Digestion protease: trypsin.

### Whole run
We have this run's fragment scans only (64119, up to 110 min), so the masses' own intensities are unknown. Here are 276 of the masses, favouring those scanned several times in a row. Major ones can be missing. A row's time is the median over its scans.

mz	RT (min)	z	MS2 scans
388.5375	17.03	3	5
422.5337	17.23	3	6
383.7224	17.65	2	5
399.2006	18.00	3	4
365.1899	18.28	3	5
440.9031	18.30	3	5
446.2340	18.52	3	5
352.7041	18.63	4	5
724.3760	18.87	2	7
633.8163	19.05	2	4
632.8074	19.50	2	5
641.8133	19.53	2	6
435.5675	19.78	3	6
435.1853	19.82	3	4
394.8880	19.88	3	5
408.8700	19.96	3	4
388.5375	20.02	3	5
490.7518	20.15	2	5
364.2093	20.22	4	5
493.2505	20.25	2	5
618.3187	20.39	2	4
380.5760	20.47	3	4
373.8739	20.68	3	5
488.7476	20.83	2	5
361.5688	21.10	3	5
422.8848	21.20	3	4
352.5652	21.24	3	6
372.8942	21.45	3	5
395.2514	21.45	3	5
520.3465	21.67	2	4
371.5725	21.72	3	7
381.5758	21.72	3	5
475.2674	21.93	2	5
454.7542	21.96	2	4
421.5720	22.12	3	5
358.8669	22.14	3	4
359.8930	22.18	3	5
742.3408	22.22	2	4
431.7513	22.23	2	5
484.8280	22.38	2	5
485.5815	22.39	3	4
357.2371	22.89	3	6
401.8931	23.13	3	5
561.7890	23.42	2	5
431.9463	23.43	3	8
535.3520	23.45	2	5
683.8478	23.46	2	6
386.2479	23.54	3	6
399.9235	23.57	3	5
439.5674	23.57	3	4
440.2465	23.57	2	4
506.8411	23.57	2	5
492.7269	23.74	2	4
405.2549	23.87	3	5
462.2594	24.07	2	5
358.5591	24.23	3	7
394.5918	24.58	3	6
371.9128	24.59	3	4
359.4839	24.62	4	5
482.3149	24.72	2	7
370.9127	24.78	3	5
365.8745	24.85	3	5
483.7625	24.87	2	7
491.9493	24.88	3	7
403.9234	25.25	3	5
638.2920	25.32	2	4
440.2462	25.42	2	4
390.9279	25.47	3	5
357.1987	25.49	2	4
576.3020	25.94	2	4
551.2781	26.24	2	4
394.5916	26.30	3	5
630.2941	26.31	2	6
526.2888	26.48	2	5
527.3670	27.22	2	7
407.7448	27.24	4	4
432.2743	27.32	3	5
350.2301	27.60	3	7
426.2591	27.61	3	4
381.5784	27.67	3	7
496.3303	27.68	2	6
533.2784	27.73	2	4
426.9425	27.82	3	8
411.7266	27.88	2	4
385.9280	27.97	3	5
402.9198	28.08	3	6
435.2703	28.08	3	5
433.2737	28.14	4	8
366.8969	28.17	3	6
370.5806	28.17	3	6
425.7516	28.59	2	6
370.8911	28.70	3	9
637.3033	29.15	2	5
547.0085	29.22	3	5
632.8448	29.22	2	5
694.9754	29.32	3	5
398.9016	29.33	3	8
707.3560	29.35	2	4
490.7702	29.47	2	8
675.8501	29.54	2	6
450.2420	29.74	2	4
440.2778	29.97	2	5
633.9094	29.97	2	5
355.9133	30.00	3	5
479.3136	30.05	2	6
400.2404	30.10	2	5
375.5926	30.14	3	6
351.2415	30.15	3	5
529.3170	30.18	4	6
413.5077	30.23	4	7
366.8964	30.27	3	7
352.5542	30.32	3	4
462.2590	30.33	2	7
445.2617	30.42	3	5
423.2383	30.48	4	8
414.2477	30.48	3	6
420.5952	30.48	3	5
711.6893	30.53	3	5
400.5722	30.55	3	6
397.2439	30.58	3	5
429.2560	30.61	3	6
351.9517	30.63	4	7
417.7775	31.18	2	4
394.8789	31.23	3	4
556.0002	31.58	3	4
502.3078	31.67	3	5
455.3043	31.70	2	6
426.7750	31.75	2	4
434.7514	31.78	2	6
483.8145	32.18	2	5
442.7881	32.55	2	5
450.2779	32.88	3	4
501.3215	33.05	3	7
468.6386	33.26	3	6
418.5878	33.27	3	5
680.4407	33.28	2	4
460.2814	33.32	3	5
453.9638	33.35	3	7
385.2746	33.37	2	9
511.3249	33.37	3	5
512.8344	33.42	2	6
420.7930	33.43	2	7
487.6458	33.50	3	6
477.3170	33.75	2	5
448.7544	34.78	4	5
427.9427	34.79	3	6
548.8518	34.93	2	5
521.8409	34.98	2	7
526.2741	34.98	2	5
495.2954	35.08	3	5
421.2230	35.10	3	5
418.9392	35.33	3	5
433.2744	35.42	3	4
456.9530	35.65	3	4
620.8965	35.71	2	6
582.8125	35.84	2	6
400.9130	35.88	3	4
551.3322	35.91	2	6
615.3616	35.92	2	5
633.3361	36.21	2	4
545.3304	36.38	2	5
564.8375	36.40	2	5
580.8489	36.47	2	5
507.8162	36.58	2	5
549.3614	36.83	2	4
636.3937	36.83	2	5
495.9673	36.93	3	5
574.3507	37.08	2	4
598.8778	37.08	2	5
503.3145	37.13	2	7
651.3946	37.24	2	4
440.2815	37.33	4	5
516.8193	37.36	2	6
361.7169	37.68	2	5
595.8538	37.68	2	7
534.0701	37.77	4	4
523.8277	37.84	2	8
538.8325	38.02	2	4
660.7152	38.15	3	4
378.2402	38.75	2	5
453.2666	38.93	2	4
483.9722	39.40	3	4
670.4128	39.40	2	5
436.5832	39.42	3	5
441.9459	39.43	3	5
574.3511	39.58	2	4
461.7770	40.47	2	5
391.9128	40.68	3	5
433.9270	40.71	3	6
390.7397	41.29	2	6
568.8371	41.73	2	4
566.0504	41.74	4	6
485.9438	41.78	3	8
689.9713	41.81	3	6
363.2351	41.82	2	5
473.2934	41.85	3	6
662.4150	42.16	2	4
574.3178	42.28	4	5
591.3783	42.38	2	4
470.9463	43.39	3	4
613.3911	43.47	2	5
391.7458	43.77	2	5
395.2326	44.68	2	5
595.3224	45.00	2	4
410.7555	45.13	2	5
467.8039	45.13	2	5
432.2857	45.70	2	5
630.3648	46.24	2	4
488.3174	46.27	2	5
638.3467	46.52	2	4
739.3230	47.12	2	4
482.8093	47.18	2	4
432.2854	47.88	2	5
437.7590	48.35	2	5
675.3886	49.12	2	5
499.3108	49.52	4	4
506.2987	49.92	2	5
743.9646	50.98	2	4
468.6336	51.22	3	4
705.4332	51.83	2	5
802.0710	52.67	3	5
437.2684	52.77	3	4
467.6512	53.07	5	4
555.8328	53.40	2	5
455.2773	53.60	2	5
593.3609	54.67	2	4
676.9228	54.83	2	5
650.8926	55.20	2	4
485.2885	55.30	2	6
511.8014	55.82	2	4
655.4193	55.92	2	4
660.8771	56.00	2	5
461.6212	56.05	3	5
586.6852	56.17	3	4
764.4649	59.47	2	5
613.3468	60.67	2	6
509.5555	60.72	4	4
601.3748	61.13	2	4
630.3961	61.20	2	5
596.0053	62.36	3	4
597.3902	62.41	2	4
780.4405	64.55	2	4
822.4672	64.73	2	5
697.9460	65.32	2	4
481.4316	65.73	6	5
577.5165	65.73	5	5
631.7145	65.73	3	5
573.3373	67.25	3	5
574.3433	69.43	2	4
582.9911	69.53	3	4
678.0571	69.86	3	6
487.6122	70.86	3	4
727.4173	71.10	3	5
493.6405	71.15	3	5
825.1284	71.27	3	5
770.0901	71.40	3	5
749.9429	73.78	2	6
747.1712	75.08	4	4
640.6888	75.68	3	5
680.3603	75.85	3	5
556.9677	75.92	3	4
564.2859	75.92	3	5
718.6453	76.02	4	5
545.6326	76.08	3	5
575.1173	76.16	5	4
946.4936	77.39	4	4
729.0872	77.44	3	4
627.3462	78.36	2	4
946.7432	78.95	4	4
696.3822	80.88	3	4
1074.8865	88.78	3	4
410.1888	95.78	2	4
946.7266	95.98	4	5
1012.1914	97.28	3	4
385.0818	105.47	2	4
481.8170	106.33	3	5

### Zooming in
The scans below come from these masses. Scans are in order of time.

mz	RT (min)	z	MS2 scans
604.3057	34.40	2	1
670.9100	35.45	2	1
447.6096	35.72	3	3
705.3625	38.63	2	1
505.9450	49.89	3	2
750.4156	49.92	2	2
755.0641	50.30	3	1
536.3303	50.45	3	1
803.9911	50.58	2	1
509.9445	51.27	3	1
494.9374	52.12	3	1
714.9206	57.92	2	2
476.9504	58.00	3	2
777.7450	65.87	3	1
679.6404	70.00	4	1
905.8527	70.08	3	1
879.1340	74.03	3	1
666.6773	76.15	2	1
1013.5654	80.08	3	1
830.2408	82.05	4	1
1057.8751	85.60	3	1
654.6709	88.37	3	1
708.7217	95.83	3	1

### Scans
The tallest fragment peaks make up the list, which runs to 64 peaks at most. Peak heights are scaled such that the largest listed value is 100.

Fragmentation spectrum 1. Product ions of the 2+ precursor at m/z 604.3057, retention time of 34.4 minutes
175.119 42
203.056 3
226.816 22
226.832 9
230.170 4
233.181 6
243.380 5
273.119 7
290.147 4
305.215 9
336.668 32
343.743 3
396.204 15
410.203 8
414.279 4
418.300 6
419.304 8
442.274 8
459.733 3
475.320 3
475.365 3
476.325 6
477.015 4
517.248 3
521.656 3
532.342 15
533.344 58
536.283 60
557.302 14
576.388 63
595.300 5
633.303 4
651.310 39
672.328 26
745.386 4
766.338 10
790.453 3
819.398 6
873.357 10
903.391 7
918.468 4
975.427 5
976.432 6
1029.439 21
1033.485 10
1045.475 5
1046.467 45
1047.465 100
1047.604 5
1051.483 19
Rank 1: (tmtpro)-HDDFVDR (high, 99%)
Interpreted peaks: 536.283 y4 | 175.119 y1 | 651.310 y5 | 672.328 b3 | 557.302 b2 | 766.338 y6 | 1033.485 b6 | 305.215 intact tag | 442.274 b1 | 410.203 b4++ | 273.119 y2-NH3 | 819.398 b4 | 595.300 precursor-H2O++ | 290.147 y2 | 633.303 y5-H2O | 414.279 a1 | 918.468 b5 | 517.248 b6++ | 459.733 b5++

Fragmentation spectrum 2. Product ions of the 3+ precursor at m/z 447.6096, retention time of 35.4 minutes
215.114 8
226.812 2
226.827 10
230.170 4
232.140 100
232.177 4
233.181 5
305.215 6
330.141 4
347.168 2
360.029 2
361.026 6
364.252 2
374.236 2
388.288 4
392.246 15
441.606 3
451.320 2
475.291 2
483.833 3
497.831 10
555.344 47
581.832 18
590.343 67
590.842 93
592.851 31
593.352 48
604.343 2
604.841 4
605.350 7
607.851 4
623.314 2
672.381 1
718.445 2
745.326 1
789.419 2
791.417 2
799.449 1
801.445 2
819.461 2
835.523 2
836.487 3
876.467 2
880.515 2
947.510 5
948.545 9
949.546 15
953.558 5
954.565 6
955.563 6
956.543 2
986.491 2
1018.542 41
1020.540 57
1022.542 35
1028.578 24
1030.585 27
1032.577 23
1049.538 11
Rank 1: (tmtpro)-SLGK(tmtpro)DGR (fairly high, 90%)
Interpreted peaks: 232.140 y2 | 555.344 b5++ | 392.246 b1 | 497.831 b4++ | 215.114 y2-NH3 | 305.215 intact tag | 330.141 y3-NH3 | 441.606 precursor-H2O+++ | 836.487 y5 | 364.252 a1 | 347.168 y3 | 718.445 int LGK(tmtpro)D | 475.291 y6++ | 819.461 y5-NH3

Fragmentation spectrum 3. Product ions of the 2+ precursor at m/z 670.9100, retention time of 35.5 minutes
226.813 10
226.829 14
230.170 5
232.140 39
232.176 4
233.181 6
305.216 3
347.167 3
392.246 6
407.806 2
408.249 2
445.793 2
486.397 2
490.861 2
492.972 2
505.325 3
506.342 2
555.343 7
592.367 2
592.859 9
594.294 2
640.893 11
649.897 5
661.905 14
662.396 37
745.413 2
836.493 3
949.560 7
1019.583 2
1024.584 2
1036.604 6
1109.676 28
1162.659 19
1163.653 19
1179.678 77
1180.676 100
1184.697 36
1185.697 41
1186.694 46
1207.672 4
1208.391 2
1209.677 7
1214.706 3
The same neutral mass as scan 2, at another charge and at about the same time. The peaks in common include scan 2's b1, b5++, y2, y3 and y5.
Rank 1: (tmtpro)-SLGK(tmtpro)DGR (fairly high, 85%)
Interpreted peaks: 232.140 y2 | 662.396 precursor-NH3++ | 1109.676 b5 | 661.905 precursor-H2O++ | 949.560 y6 | 555.343 b5++ | 392.246 b1 | 836.493 y5 | 305.216 intact tag | 347.167 y3 | 505.325 b2

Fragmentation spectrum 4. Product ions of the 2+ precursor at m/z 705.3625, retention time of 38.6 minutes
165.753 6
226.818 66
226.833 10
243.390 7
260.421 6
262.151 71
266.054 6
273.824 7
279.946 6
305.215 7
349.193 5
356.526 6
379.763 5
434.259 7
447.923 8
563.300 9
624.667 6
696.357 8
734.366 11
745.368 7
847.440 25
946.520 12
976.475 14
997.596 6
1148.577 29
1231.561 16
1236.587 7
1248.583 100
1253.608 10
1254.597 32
Rank 1: (tmtpro)-EEGGGLVSDSR (high, 99%)
Interpreted peaks: 262.151 y2 | 1148.577 b9 | 847.440 b6 | 976.475 y10 | 946.520 b7 | 734.366 b5 | 563.300 b2 | 696.357 precursor-H2O++ | 434.259 b1 | 305.215 intact tag

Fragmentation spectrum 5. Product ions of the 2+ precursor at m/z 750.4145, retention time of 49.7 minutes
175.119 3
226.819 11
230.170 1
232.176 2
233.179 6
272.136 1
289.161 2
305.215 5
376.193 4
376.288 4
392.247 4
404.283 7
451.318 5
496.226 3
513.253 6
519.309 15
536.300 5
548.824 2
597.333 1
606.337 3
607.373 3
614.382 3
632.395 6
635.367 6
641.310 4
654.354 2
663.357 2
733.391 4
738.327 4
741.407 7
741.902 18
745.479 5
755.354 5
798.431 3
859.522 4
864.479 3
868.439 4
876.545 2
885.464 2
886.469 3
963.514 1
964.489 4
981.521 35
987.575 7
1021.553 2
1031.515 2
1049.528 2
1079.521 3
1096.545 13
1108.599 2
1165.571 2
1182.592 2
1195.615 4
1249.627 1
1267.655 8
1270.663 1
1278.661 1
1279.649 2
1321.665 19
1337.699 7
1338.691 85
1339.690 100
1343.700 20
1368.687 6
Rank 1: (tmtpro)-VDLLNQHSNR (high, 99%)
Interpreted peaks: 981.521 y8 | 741.902 precursor-NH3++ | 519.309 b2 | 1096.545 y9 | 404.283 b1 | 987.575 b6 | 741.407 precursor-H2O++ | 513.253 y4 | 632.395 b3 | 745.479 b4 | 305.215 intact tag | 755.354 y6 | 868.439 y7 | 964.489 y8-NH3 | 376.288 a1 | 376.193 y3 | 859.522 b5 | 641.310 y5 | 738.327 y6-NH3 | 614.382 b3-H2O | 175.119 y1 | 496.226 y4-NH3 | 1079.521 y9-NH3 | 606.337 b8++ | 663.357 b9++ | 289.161 y2 | 654.354 b9-H2O++ | 597.333 b8-H2O++ | 963.514 y8-H2O | 272.136 y2-NH3
Likely also present: (tmtpro)-SSGVYSYK(tmtpro), charge 2, m/z 749.92; its peaks: 451.318 y1 | 536.300 b3 | 635.367 b4 | 798.431 b5 | 864.479 y4 | 885.464 b6

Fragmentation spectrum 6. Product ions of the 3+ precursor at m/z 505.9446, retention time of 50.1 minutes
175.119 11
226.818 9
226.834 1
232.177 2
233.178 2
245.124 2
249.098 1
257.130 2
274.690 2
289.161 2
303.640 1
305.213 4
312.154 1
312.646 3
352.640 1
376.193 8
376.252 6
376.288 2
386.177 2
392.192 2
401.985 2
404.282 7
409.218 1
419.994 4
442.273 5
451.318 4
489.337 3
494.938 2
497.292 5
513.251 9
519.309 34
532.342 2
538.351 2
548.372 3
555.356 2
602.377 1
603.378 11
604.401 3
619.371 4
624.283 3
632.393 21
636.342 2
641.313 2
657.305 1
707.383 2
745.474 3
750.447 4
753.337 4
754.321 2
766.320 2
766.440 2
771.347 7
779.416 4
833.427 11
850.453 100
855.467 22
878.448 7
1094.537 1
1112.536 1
Rank 1: none found

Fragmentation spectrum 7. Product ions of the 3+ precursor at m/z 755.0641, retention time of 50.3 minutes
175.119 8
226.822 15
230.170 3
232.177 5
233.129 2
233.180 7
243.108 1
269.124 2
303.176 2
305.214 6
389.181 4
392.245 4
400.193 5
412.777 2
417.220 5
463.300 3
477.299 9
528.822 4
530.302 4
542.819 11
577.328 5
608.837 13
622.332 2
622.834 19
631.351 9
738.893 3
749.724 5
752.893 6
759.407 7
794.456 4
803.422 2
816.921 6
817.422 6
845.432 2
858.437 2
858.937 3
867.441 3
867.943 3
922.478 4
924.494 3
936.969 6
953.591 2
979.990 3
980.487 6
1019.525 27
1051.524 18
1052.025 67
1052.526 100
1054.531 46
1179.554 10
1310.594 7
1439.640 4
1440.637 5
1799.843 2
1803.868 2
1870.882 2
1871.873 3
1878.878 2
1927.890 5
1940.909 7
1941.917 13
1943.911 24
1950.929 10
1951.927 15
Rank 1: (tmtpro)-SK(tmtpro)EMC(cam)PYQTLNQR (high, 99%)
Interpreted peaks: 1019.525 y8 | 622.834 b5++ | 542.819 b4++ | 1179.554 y9 | 477.299 b3++ | 631.351 y5 | 175.119 y1 | 759.407 y6 | 1310.594 y10 | 817.422 b8++ iso1 | 305.214 intact tag | 752.893 b7++ | 816.921 b8++ | 1440.637 y11 iso1 | 417.220 y3 | 400.193 y3-NH3 | 530.302 y4 | 1439.640 y11 | 922.478 y7 | 392.245 b1 | 389.181 int PYQ | 867.943 b9++ iso1 | 867.441 b9++ | 858.937 b9-NH3++ | 303.176 y2 | 412.777 b2++ | 858.437 b9-H2O++ | 953.591 b3

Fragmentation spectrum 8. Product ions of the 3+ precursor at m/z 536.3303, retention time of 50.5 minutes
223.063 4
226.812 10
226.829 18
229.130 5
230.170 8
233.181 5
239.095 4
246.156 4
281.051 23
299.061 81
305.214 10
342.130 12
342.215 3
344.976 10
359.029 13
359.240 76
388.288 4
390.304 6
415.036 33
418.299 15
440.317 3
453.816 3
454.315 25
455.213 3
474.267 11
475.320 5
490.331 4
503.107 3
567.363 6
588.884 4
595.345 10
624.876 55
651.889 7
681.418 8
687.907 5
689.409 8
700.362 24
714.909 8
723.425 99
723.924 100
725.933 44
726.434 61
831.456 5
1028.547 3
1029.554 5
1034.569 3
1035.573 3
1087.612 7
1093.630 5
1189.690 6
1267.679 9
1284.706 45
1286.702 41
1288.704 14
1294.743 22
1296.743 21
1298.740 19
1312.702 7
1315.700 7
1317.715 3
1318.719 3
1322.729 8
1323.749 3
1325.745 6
Rank 1: (tmtpro)-IGK(tmtpro)PEDIAR (high, 99%)
Interpreted peaks: 359.240 y3 | 624.876 b6++ | 454.315 b3++ | 700.362 y6 | 418.299 b1 | 342.130 int PED | 474.267 y4 | 595.345 y8++ | 305.214 intact tag | 681.418 b7++ | 390.304 a1 | 567.363 b5++ | 1189.690 y8 | 229.130 y2-NH3 | 475.320 b2 | 246.156 y2 | 455.213 int PEDI | 342.215 y3-NH3

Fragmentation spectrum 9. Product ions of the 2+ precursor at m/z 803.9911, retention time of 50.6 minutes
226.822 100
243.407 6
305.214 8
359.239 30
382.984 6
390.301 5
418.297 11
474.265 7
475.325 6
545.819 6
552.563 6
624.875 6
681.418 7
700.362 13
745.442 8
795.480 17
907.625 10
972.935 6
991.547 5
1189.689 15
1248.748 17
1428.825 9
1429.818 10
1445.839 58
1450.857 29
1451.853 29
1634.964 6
The same neutral mass as scan 8, in a different charge state and at about the same time. Recurring here: that scan's b1, b2, b6++, b7++, y3, y4, y6 and y8.
Rank 1: (tmtpro)-IGK(tmtpro)PEDIAR (high, 99%)
Interpreted peaks: 359.239 y3 | 1248.748 b6 | 795.480 precursor-NH3++ | 1189.689 y8 | 700.362 y6 | 418.297 b1 | 907.625 b3 | 305.214 intact tag | 681.418 b7++ | 474.265 y4 | 624.875 b6++ | 475.325 b2 | 390.301 a1

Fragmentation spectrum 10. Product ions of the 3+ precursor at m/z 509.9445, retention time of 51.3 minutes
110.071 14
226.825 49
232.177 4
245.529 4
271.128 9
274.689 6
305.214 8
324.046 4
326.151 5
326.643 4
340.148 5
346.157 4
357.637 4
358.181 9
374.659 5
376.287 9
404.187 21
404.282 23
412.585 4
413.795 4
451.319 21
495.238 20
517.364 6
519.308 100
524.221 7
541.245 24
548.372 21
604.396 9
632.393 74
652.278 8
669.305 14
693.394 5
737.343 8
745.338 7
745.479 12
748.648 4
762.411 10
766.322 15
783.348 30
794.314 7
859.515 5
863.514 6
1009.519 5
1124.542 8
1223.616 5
Against scan 5, the neutral mass is about 28.00 Da heavier. Recurring here: scan 5's b1, b2, b3, b4 and b5. Shifted by that mass: that scan's y3 to 404.187, y4 to 541.245, y5 to 669.305, y6 to 783.348, y8 to 1009.519.
Rank 1: (tmtpro)-VDLLNQHS(fo)NR (fairly high, 85%)
Interpreted peaks: 519.308 b2 | 632.393 b3 | 783.348 y6 | 541.245 y4 | 404.282 b1 | 404.187 y3 | 766.322 y6-NH3 | 669.305 y5 | 110.071 imm. H | 745.479 b4 | 376.287 a1 | 271.128 y4++ | 604.396 a3 | 652.278 y5-NH3 | 305.214 intact tag | 1124.542 y9 | 524.221 y4-NH3 | 1009.519 y8 | 326.151 y5-H2O++ | 859.515 b5 | 326.643 y5-NH3++

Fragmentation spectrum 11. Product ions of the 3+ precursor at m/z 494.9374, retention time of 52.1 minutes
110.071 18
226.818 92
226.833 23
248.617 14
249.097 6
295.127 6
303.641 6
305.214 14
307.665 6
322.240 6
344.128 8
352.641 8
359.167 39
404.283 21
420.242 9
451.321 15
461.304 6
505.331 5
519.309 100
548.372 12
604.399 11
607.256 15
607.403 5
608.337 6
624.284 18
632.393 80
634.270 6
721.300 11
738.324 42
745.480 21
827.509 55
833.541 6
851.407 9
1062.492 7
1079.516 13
Relative to scan 5, this peptide measures about 17.02 Da lighter. Shared peaks include scan 5's b1, b2, b3 and b4. Moved by the same mass: that scan's y3 to 359.167, y5 to 624.284, y6 to 738.324, y7 to 851.407, y9 to 1079.516.
Rank 1: (tmtpro)-VDLLNQHSN(-nh3)R (medium, 70%)
Interpreted peaks: 519.309 b2 | 632.393 b3 | 738.324 y6 | 359.167 y3 | 745.480 b4 | 404.283 b1 | 624.284 y5 | 110.071 imm. H | 607.256 y5-NH3 | 248.617 y4++ | 305.214 intact tag | 1079.516 y9 | 604.399 a3 | 721.300 y6-NH3 | 851.407 y7 | 1062.492 y9-NH3 | 303.641 y5-H2O++

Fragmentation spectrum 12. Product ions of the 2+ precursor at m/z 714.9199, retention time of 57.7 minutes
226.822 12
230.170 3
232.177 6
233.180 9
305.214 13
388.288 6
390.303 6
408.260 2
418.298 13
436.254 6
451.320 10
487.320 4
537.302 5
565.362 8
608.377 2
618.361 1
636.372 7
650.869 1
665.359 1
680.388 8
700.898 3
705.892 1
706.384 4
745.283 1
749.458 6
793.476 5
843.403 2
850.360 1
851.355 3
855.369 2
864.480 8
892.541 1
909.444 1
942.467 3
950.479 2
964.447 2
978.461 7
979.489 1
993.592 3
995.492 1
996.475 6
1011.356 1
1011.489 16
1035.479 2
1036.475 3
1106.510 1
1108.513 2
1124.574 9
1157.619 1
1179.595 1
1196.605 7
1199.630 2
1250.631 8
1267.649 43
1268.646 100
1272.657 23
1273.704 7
Rank 1: (tmtpro)-MTVIDNK(tmtpro) (high, 99%)
Interpreted peaks: 305.214 intact tag | 451.320 y1 | 565.362 y2 | 864.480 b5 | 680.388 y3 | 636.372 b3 | 749.458 b4 | 436.254 b1 | 793.476 y4 | 537.302 b2 | 993.592 y6 | 408.260 a1 | 608.377 a3 | 618.361 b3-H2O | 892.541 y5

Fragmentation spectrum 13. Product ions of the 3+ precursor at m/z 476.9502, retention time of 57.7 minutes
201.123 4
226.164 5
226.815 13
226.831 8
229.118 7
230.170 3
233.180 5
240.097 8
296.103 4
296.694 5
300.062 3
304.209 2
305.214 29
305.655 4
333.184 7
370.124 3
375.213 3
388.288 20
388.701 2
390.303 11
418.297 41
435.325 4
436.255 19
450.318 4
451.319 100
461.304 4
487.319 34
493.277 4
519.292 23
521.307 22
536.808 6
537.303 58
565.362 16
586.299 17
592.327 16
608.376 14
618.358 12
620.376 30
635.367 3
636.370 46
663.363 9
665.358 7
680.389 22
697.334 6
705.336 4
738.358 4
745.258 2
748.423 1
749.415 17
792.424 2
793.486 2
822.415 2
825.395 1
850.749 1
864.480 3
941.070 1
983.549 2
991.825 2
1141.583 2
Same neutral mass as scan 12, in a different charge state and at about the same time. Recurring here: scan 12's b1, b2, b3, b5, y1, y2 and y3.
Rank 1: (tmtpro)-MTVIDNK(tmtpro) (high, 99%)
Interpreted peaks: 451.319 y1 | 537.303 b2 | 636.370 b3 | 305.214 intact tag | 519.292 b2-H2O | 680.389 y3 | 436.255 b1 | 565.362 y2 | 608.376 a3 | 618.358 b3-H2O | 663.363 y3-NH3 | 229.118 int ID | 226.164 y1++ | 201.123 int TV | 864.480 b5

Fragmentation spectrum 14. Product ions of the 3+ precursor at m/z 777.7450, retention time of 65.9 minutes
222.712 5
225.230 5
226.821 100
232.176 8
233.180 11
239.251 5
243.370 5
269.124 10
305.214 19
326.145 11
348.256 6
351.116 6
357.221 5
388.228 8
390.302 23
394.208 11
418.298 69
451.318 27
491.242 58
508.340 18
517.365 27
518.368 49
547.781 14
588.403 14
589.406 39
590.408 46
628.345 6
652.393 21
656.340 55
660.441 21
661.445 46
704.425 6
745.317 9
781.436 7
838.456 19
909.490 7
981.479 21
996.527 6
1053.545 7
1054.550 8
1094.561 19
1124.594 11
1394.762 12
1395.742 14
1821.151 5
Rank 1: (tmtpro)-GYMPGNGLIAGSAGEGSGK(tmtpro) (high, 99%)
Interpreted peaks: 656.340 b3 | 451.318 y1 | 652.393 y4 | 981.479 b7 | 838.456 y6 | 305.214 intact tag | 1094.561 b8 | 508.340 y2 | 326.145 int PGNG | 1124.594 y10 | 269.124 int PGN | 1054.550 y9 iso1 | 909.490 y7 | 781.436 y5 | 1053.545 y9 | 996.527 y8 | 628.345 a3

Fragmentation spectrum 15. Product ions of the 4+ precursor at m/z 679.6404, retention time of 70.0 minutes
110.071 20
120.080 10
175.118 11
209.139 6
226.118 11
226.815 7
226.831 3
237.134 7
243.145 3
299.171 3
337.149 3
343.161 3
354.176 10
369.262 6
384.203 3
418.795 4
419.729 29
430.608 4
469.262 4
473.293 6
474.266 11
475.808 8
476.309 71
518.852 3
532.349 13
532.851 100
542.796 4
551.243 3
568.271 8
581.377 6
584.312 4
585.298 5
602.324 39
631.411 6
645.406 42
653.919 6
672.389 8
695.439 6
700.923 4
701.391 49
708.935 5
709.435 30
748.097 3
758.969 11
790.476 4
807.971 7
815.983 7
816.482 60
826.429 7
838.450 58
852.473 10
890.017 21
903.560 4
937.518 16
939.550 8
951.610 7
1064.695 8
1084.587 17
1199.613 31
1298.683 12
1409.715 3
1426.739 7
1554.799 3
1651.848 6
Rank 1: (tmtpro)-K(tmtpro)VDLPQQVDFVHVQAVER (high, 99%)
Interpreted peaks: 532.851 b4++ | 476.309 b3++ | 816.482 b9++ | 838.450 y7 | 701.391 y6 | 645.406 b6++ | 602.324 y5 | 1199.613 y10 | 709.435 b7++ | 419.729 y7++ | 890.017 b10++ | 110.071 imm. H | 1084.587 y9 | 937.518 y8 | 1298.683 y11 | 226.118 int PQ | 175.118 y1 | 474.266 y4 | 758.969 b8++ | 354.176 int PQQ | 120.080 imm. F | 939.550 b11++ | 568.271 int PQQVD | 672.389 b12+++ | 1064.695 b4 | 237.134 int VH | 826.429 y14++ | 951.610 b3 | 1426.739 y12 | 807.971 b9-NH3++ | 581.377 b5++ | 369.262 b1++ | 1651.848 y14 | 209.139 int VH-CO | 585.298 y5-NH3 | 418.795 b2++ | 542.796 y9++ | 469.262 y8++ | 700.923 b7-NH3++ | 584.312 y5-H2O | 343.161 int QVD | 748.097 b14+++ | 1409.715 y12-NH3 | 1554.799 y13 | 384.203 int FVH | 299.171 int VQA

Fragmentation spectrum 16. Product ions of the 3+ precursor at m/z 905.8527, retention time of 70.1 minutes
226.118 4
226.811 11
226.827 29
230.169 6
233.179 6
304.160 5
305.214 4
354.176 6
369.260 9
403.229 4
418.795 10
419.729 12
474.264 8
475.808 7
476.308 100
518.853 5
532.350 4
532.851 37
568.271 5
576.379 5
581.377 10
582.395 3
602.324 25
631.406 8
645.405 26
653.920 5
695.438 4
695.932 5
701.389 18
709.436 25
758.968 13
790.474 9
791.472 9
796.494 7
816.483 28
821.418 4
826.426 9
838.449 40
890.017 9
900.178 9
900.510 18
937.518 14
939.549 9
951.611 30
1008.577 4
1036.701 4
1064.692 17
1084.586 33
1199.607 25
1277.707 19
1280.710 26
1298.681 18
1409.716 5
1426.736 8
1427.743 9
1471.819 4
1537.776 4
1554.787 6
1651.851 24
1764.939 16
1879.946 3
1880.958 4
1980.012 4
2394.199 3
Same neutral mass as scan 15, at another charge and at about the same time. The peaks in common include scan 15's y8, y9, y10, y11, y12, y13, y14 and y14++.
Rank 1: (tmtpro)-K(tmtpro)VDLPQQVDFVHVQAVER (high, 99%)
Interpreted peaks: 476.308 b3++ | 838.449 y7 | 532.851 b4++ | 1084.586 y9 | 951.611 b3 | 816.483 b9++ | 645.405 b6++ | 1199.607 y10 | 709.436 b7++ | 602.324 y5 | 1651.851 y14 | 701.389 y6 | 900.510 precursor-NH3+++ iso1 | 1298.681 y11 | 1064.692 b4 | 1764.939 y15 | 937.518 y8 | 758.968 b8++ | 419.729 y7++ | 581.377 b5++ | 418.795 b2++ | 890.017 b10++ | 939.549 b11++ | 900.178 precursor-NH3+++ | 1427.743 y12 iso1 | 826.426 y14++ | 369.260 b1++ | 1426.736 y12 | 474.264 y4 | 354.176 int PQQ | 1554.787 y13 | 1409.716 y12-NH3 | 568.271 int PQQVD | 304.160 y2 | 1537.776 y13-NH3 | 821.418 y7-NH3 | 226.118 int PQ | 1880.958 y16 iso1 | 1036.701 a4 | 305.214 intact tag | 403.229 y3 | 1879.946 y16

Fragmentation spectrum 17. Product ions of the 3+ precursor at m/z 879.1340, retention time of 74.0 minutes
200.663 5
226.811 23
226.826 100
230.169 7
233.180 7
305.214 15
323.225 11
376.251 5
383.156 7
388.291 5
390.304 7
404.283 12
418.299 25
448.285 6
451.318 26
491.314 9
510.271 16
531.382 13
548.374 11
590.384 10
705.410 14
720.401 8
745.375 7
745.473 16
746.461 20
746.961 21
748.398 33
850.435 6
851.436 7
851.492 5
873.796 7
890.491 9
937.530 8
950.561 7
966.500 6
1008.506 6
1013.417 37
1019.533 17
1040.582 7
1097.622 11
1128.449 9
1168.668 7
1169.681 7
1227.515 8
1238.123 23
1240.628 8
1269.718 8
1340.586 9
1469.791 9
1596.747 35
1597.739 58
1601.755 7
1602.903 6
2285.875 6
Rank 1: unidentified

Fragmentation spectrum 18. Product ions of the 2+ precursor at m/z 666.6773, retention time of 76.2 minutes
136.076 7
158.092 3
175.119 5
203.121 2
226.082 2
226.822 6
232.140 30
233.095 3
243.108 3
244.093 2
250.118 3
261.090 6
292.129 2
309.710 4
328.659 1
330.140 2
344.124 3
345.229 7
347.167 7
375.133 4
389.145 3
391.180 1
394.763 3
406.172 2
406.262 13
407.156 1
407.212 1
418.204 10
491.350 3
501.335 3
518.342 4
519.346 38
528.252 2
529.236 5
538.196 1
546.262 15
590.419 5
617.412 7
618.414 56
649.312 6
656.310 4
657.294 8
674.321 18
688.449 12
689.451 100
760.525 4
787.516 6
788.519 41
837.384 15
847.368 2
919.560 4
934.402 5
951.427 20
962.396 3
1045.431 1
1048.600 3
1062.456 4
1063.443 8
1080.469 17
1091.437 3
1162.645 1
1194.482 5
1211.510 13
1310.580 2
Rank 1: unassigned
Several fragments fit a peptide of similar m/z: (tmtpro)-TLVAVMENYQQADGR, charge 3, m/z 667.01; its peaks: 175.119 y1 | 232.140 y2 | 347.167 y3 | 418.204 y4 | 519.346 b2 | 546.262 y5 | 618.414 b3 | 674.321 y6 | 689.451 b4 | 788.519 b5 | 837.384 y7 | 919.560 b6 | 951.427 y8 | 1048.600 b7 | 1080.469 y9 | 1162.645 b8 | 1211.510 y10 | 1310.580 y11

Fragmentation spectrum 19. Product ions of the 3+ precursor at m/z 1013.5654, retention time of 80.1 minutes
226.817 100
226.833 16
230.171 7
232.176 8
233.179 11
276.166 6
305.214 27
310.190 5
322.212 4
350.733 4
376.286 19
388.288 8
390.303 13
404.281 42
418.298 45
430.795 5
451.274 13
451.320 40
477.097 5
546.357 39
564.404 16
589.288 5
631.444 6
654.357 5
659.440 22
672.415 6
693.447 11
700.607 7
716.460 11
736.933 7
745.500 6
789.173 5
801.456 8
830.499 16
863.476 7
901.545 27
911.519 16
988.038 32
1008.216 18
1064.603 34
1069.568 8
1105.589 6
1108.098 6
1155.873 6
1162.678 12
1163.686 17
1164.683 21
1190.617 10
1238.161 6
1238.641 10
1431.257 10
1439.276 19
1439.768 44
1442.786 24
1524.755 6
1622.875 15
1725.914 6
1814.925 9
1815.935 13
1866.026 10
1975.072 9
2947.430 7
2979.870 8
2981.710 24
Rank 1: (tmtpro)-IQIGNAYPFEEEK(tmtpro)SMEIK(tmtpro) (high, 99%)
Interpreted peaks: 418.298 b1 | 451.320 y1 | 546.357 b2 | 1064.603 b7 | 988.038 y11++ | 901.545 b6 | 305.214 intact tag | 659.440 b3 | 564.404 y2 | 830.499 b5 | 911.519 y5 | 390.303 a1 | 693.447 y3 | 716.460 b4 | 1238.641 y16-NH3++ | 1190.617 y15++ | 1975.072 y11 | 1069.568 y12++ | 801.456 y8++ | 736.933 y7++ | 631.444 a3 | 1108.098 b14++ | 672.415 y6++

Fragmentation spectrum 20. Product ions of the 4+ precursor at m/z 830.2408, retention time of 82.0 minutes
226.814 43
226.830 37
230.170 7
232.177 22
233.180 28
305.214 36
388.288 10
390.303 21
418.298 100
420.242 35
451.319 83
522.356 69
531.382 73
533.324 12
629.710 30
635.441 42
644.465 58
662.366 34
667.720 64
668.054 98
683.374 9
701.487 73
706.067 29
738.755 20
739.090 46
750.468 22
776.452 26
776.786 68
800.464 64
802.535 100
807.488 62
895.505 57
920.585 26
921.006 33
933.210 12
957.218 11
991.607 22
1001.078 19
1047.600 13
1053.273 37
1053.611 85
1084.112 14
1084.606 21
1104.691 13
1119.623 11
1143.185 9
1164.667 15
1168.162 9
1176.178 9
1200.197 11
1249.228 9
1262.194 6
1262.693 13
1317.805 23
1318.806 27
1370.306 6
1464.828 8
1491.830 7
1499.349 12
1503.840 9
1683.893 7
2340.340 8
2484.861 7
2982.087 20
Rank 1: (tmtpro)-DIEPDK(tmtpro)FK(tmtpro)N(deam)NVLALGDLAK(tmtpro) (fairly high, 90%)
Interpreted peaks: 668.054 b9+++ iso1 | 451.319 y1 | 522.356 y2 | 776.786 b12+++ iso1 | 667.720 b9+++ | 807.488 y5 | 739.090 b11+++ iso1 | 635.441 y3 | 305.214 intact tag | 420.242 b1 | 662.366 b3 | 1318.806 y10 iso1 | 776.452 b12+++ | 1317.805 y10 | 750.468 y4 | 991.607 y7 | 738.755 b11+++ | 1001.078 b9++ | 1104.691 y8 | 533.324 b2

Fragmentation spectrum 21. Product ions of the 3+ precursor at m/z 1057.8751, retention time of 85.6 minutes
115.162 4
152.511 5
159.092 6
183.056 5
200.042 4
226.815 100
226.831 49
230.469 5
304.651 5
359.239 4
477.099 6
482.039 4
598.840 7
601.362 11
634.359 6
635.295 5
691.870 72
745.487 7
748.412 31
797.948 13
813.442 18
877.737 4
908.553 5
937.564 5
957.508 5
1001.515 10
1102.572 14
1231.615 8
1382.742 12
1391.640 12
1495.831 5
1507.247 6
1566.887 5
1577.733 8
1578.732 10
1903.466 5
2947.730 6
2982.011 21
Rank 1: (tmtpro)-RGLAYAPYADLVWC(cam)ETSTPDLELAR (high, 99%)
Interpreted peaks: 691.870 b10++ | 748.412 b11++ | 813.442 y7 | 1102.572 y10 | 797.948 b12++ | 1382.742 b10 | 1391.640 y12 | 601.362 y5 | 1001.515 y9 | 1578.732 y13 iso1 | 1231.615 y11 | 1577.733 y13 | 598.840 b8++ | 159.092 imm. W | 634.359 b9++ | 1495.831 b11 | 359.239 y3

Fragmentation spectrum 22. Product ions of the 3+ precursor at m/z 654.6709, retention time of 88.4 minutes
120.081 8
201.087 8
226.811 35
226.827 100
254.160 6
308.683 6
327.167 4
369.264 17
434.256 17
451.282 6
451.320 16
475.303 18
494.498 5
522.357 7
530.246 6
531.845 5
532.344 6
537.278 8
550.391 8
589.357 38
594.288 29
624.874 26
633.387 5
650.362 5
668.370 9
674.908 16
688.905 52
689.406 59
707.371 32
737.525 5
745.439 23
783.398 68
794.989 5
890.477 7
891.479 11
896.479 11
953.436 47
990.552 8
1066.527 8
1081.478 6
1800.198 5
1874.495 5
Rank 1: (tmtpro)-EC(cam)LMDLLPRPGELD (high, 99%)
Interpreted peaks: 783.398 y7 | 953.436 b5 | 707.371 b3 | 594.288 b2 | 434.256 b1 | 896.479 y8 | 537.278 int PRPGE | 1066.527 b6 | 530.246 y5 | 650.362 int PRPGEL

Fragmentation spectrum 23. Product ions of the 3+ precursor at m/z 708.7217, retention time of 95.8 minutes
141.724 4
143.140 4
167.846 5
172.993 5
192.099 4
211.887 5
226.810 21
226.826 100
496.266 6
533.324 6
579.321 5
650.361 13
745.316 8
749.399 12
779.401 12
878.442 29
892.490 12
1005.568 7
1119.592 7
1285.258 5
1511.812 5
Rank 1: (tmtpro)-DLSEELQILEAGLFSR (high, 99%)
Interpreted peaks: 878.442 b5 | 650.361 y6 | 892.490 y8 | 749.399 b4 | 779.401 y7 | 1005.568 y9 | 1119.592 b7 | 533.324 b2 | 579.321 y5

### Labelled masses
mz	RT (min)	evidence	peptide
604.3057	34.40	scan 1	(tmtpro)-HDDFVDR
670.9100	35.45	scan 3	(tmtpro)-SLGK(tmtpro)DGR
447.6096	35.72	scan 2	(tmtpro)-SLGK(tmtpro)DGR
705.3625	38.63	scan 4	(tmtpro)-EEGGGLVSDSR
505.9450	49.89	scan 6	unknown
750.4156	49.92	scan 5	(tmtpro)-VDLLNQHSNR
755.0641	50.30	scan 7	(tmtpro)-SK(tmtpro)EMC(cam)PYQTLNQR
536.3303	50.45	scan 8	(tmtpro)-IGK(tmtpro)PEDIAR
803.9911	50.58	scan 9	(tmtpro)-IGK(tmtpro)PEDIAR
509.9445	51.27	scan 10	(tmtpro)-VDLLNQHS(fo)NR
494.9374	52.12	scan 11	(tmtpro)-VDLLNQHSN(-nh3)R (uncertain)
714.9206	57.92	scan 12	(tmtpro)-MTVIDNK(tmtpro)
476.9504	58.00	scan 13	(tmtpro)-MTVIDNK(tmtpro)
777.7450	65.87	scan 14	(tmtpro)-GYMPGNGLIAGSAGEGSGK(tmtpro)
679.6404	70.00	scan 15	(tmtpro)-K(tmtpro)VDLPQQVDFVHVQAVER
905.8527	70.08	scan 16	(tmtpro)-K(tmtpro)VDLPQQVDFVHVQAVER
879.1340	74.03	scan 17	unknown
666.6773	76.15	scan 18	unknown
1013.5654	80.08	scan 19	(tmtpro)-IQIGNAYPFEEEK(tmtpro)SMEIK(tmtpro)
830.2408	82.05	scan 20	(tmtpro)-DIEPDK(tmtpro)FK(tmtpro)N(deam)NVLALGDLAK(tmtpro)
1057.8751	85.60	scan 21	(tmtpro)-RGLAYAPYADLVWC(cam)ETSTPDLELAR
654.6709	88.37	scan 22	(tmtpro)-EC(cam)LMDLLPRPGELD
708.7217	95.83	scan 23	(tmtpro)-DLSEELQILEAGLFSR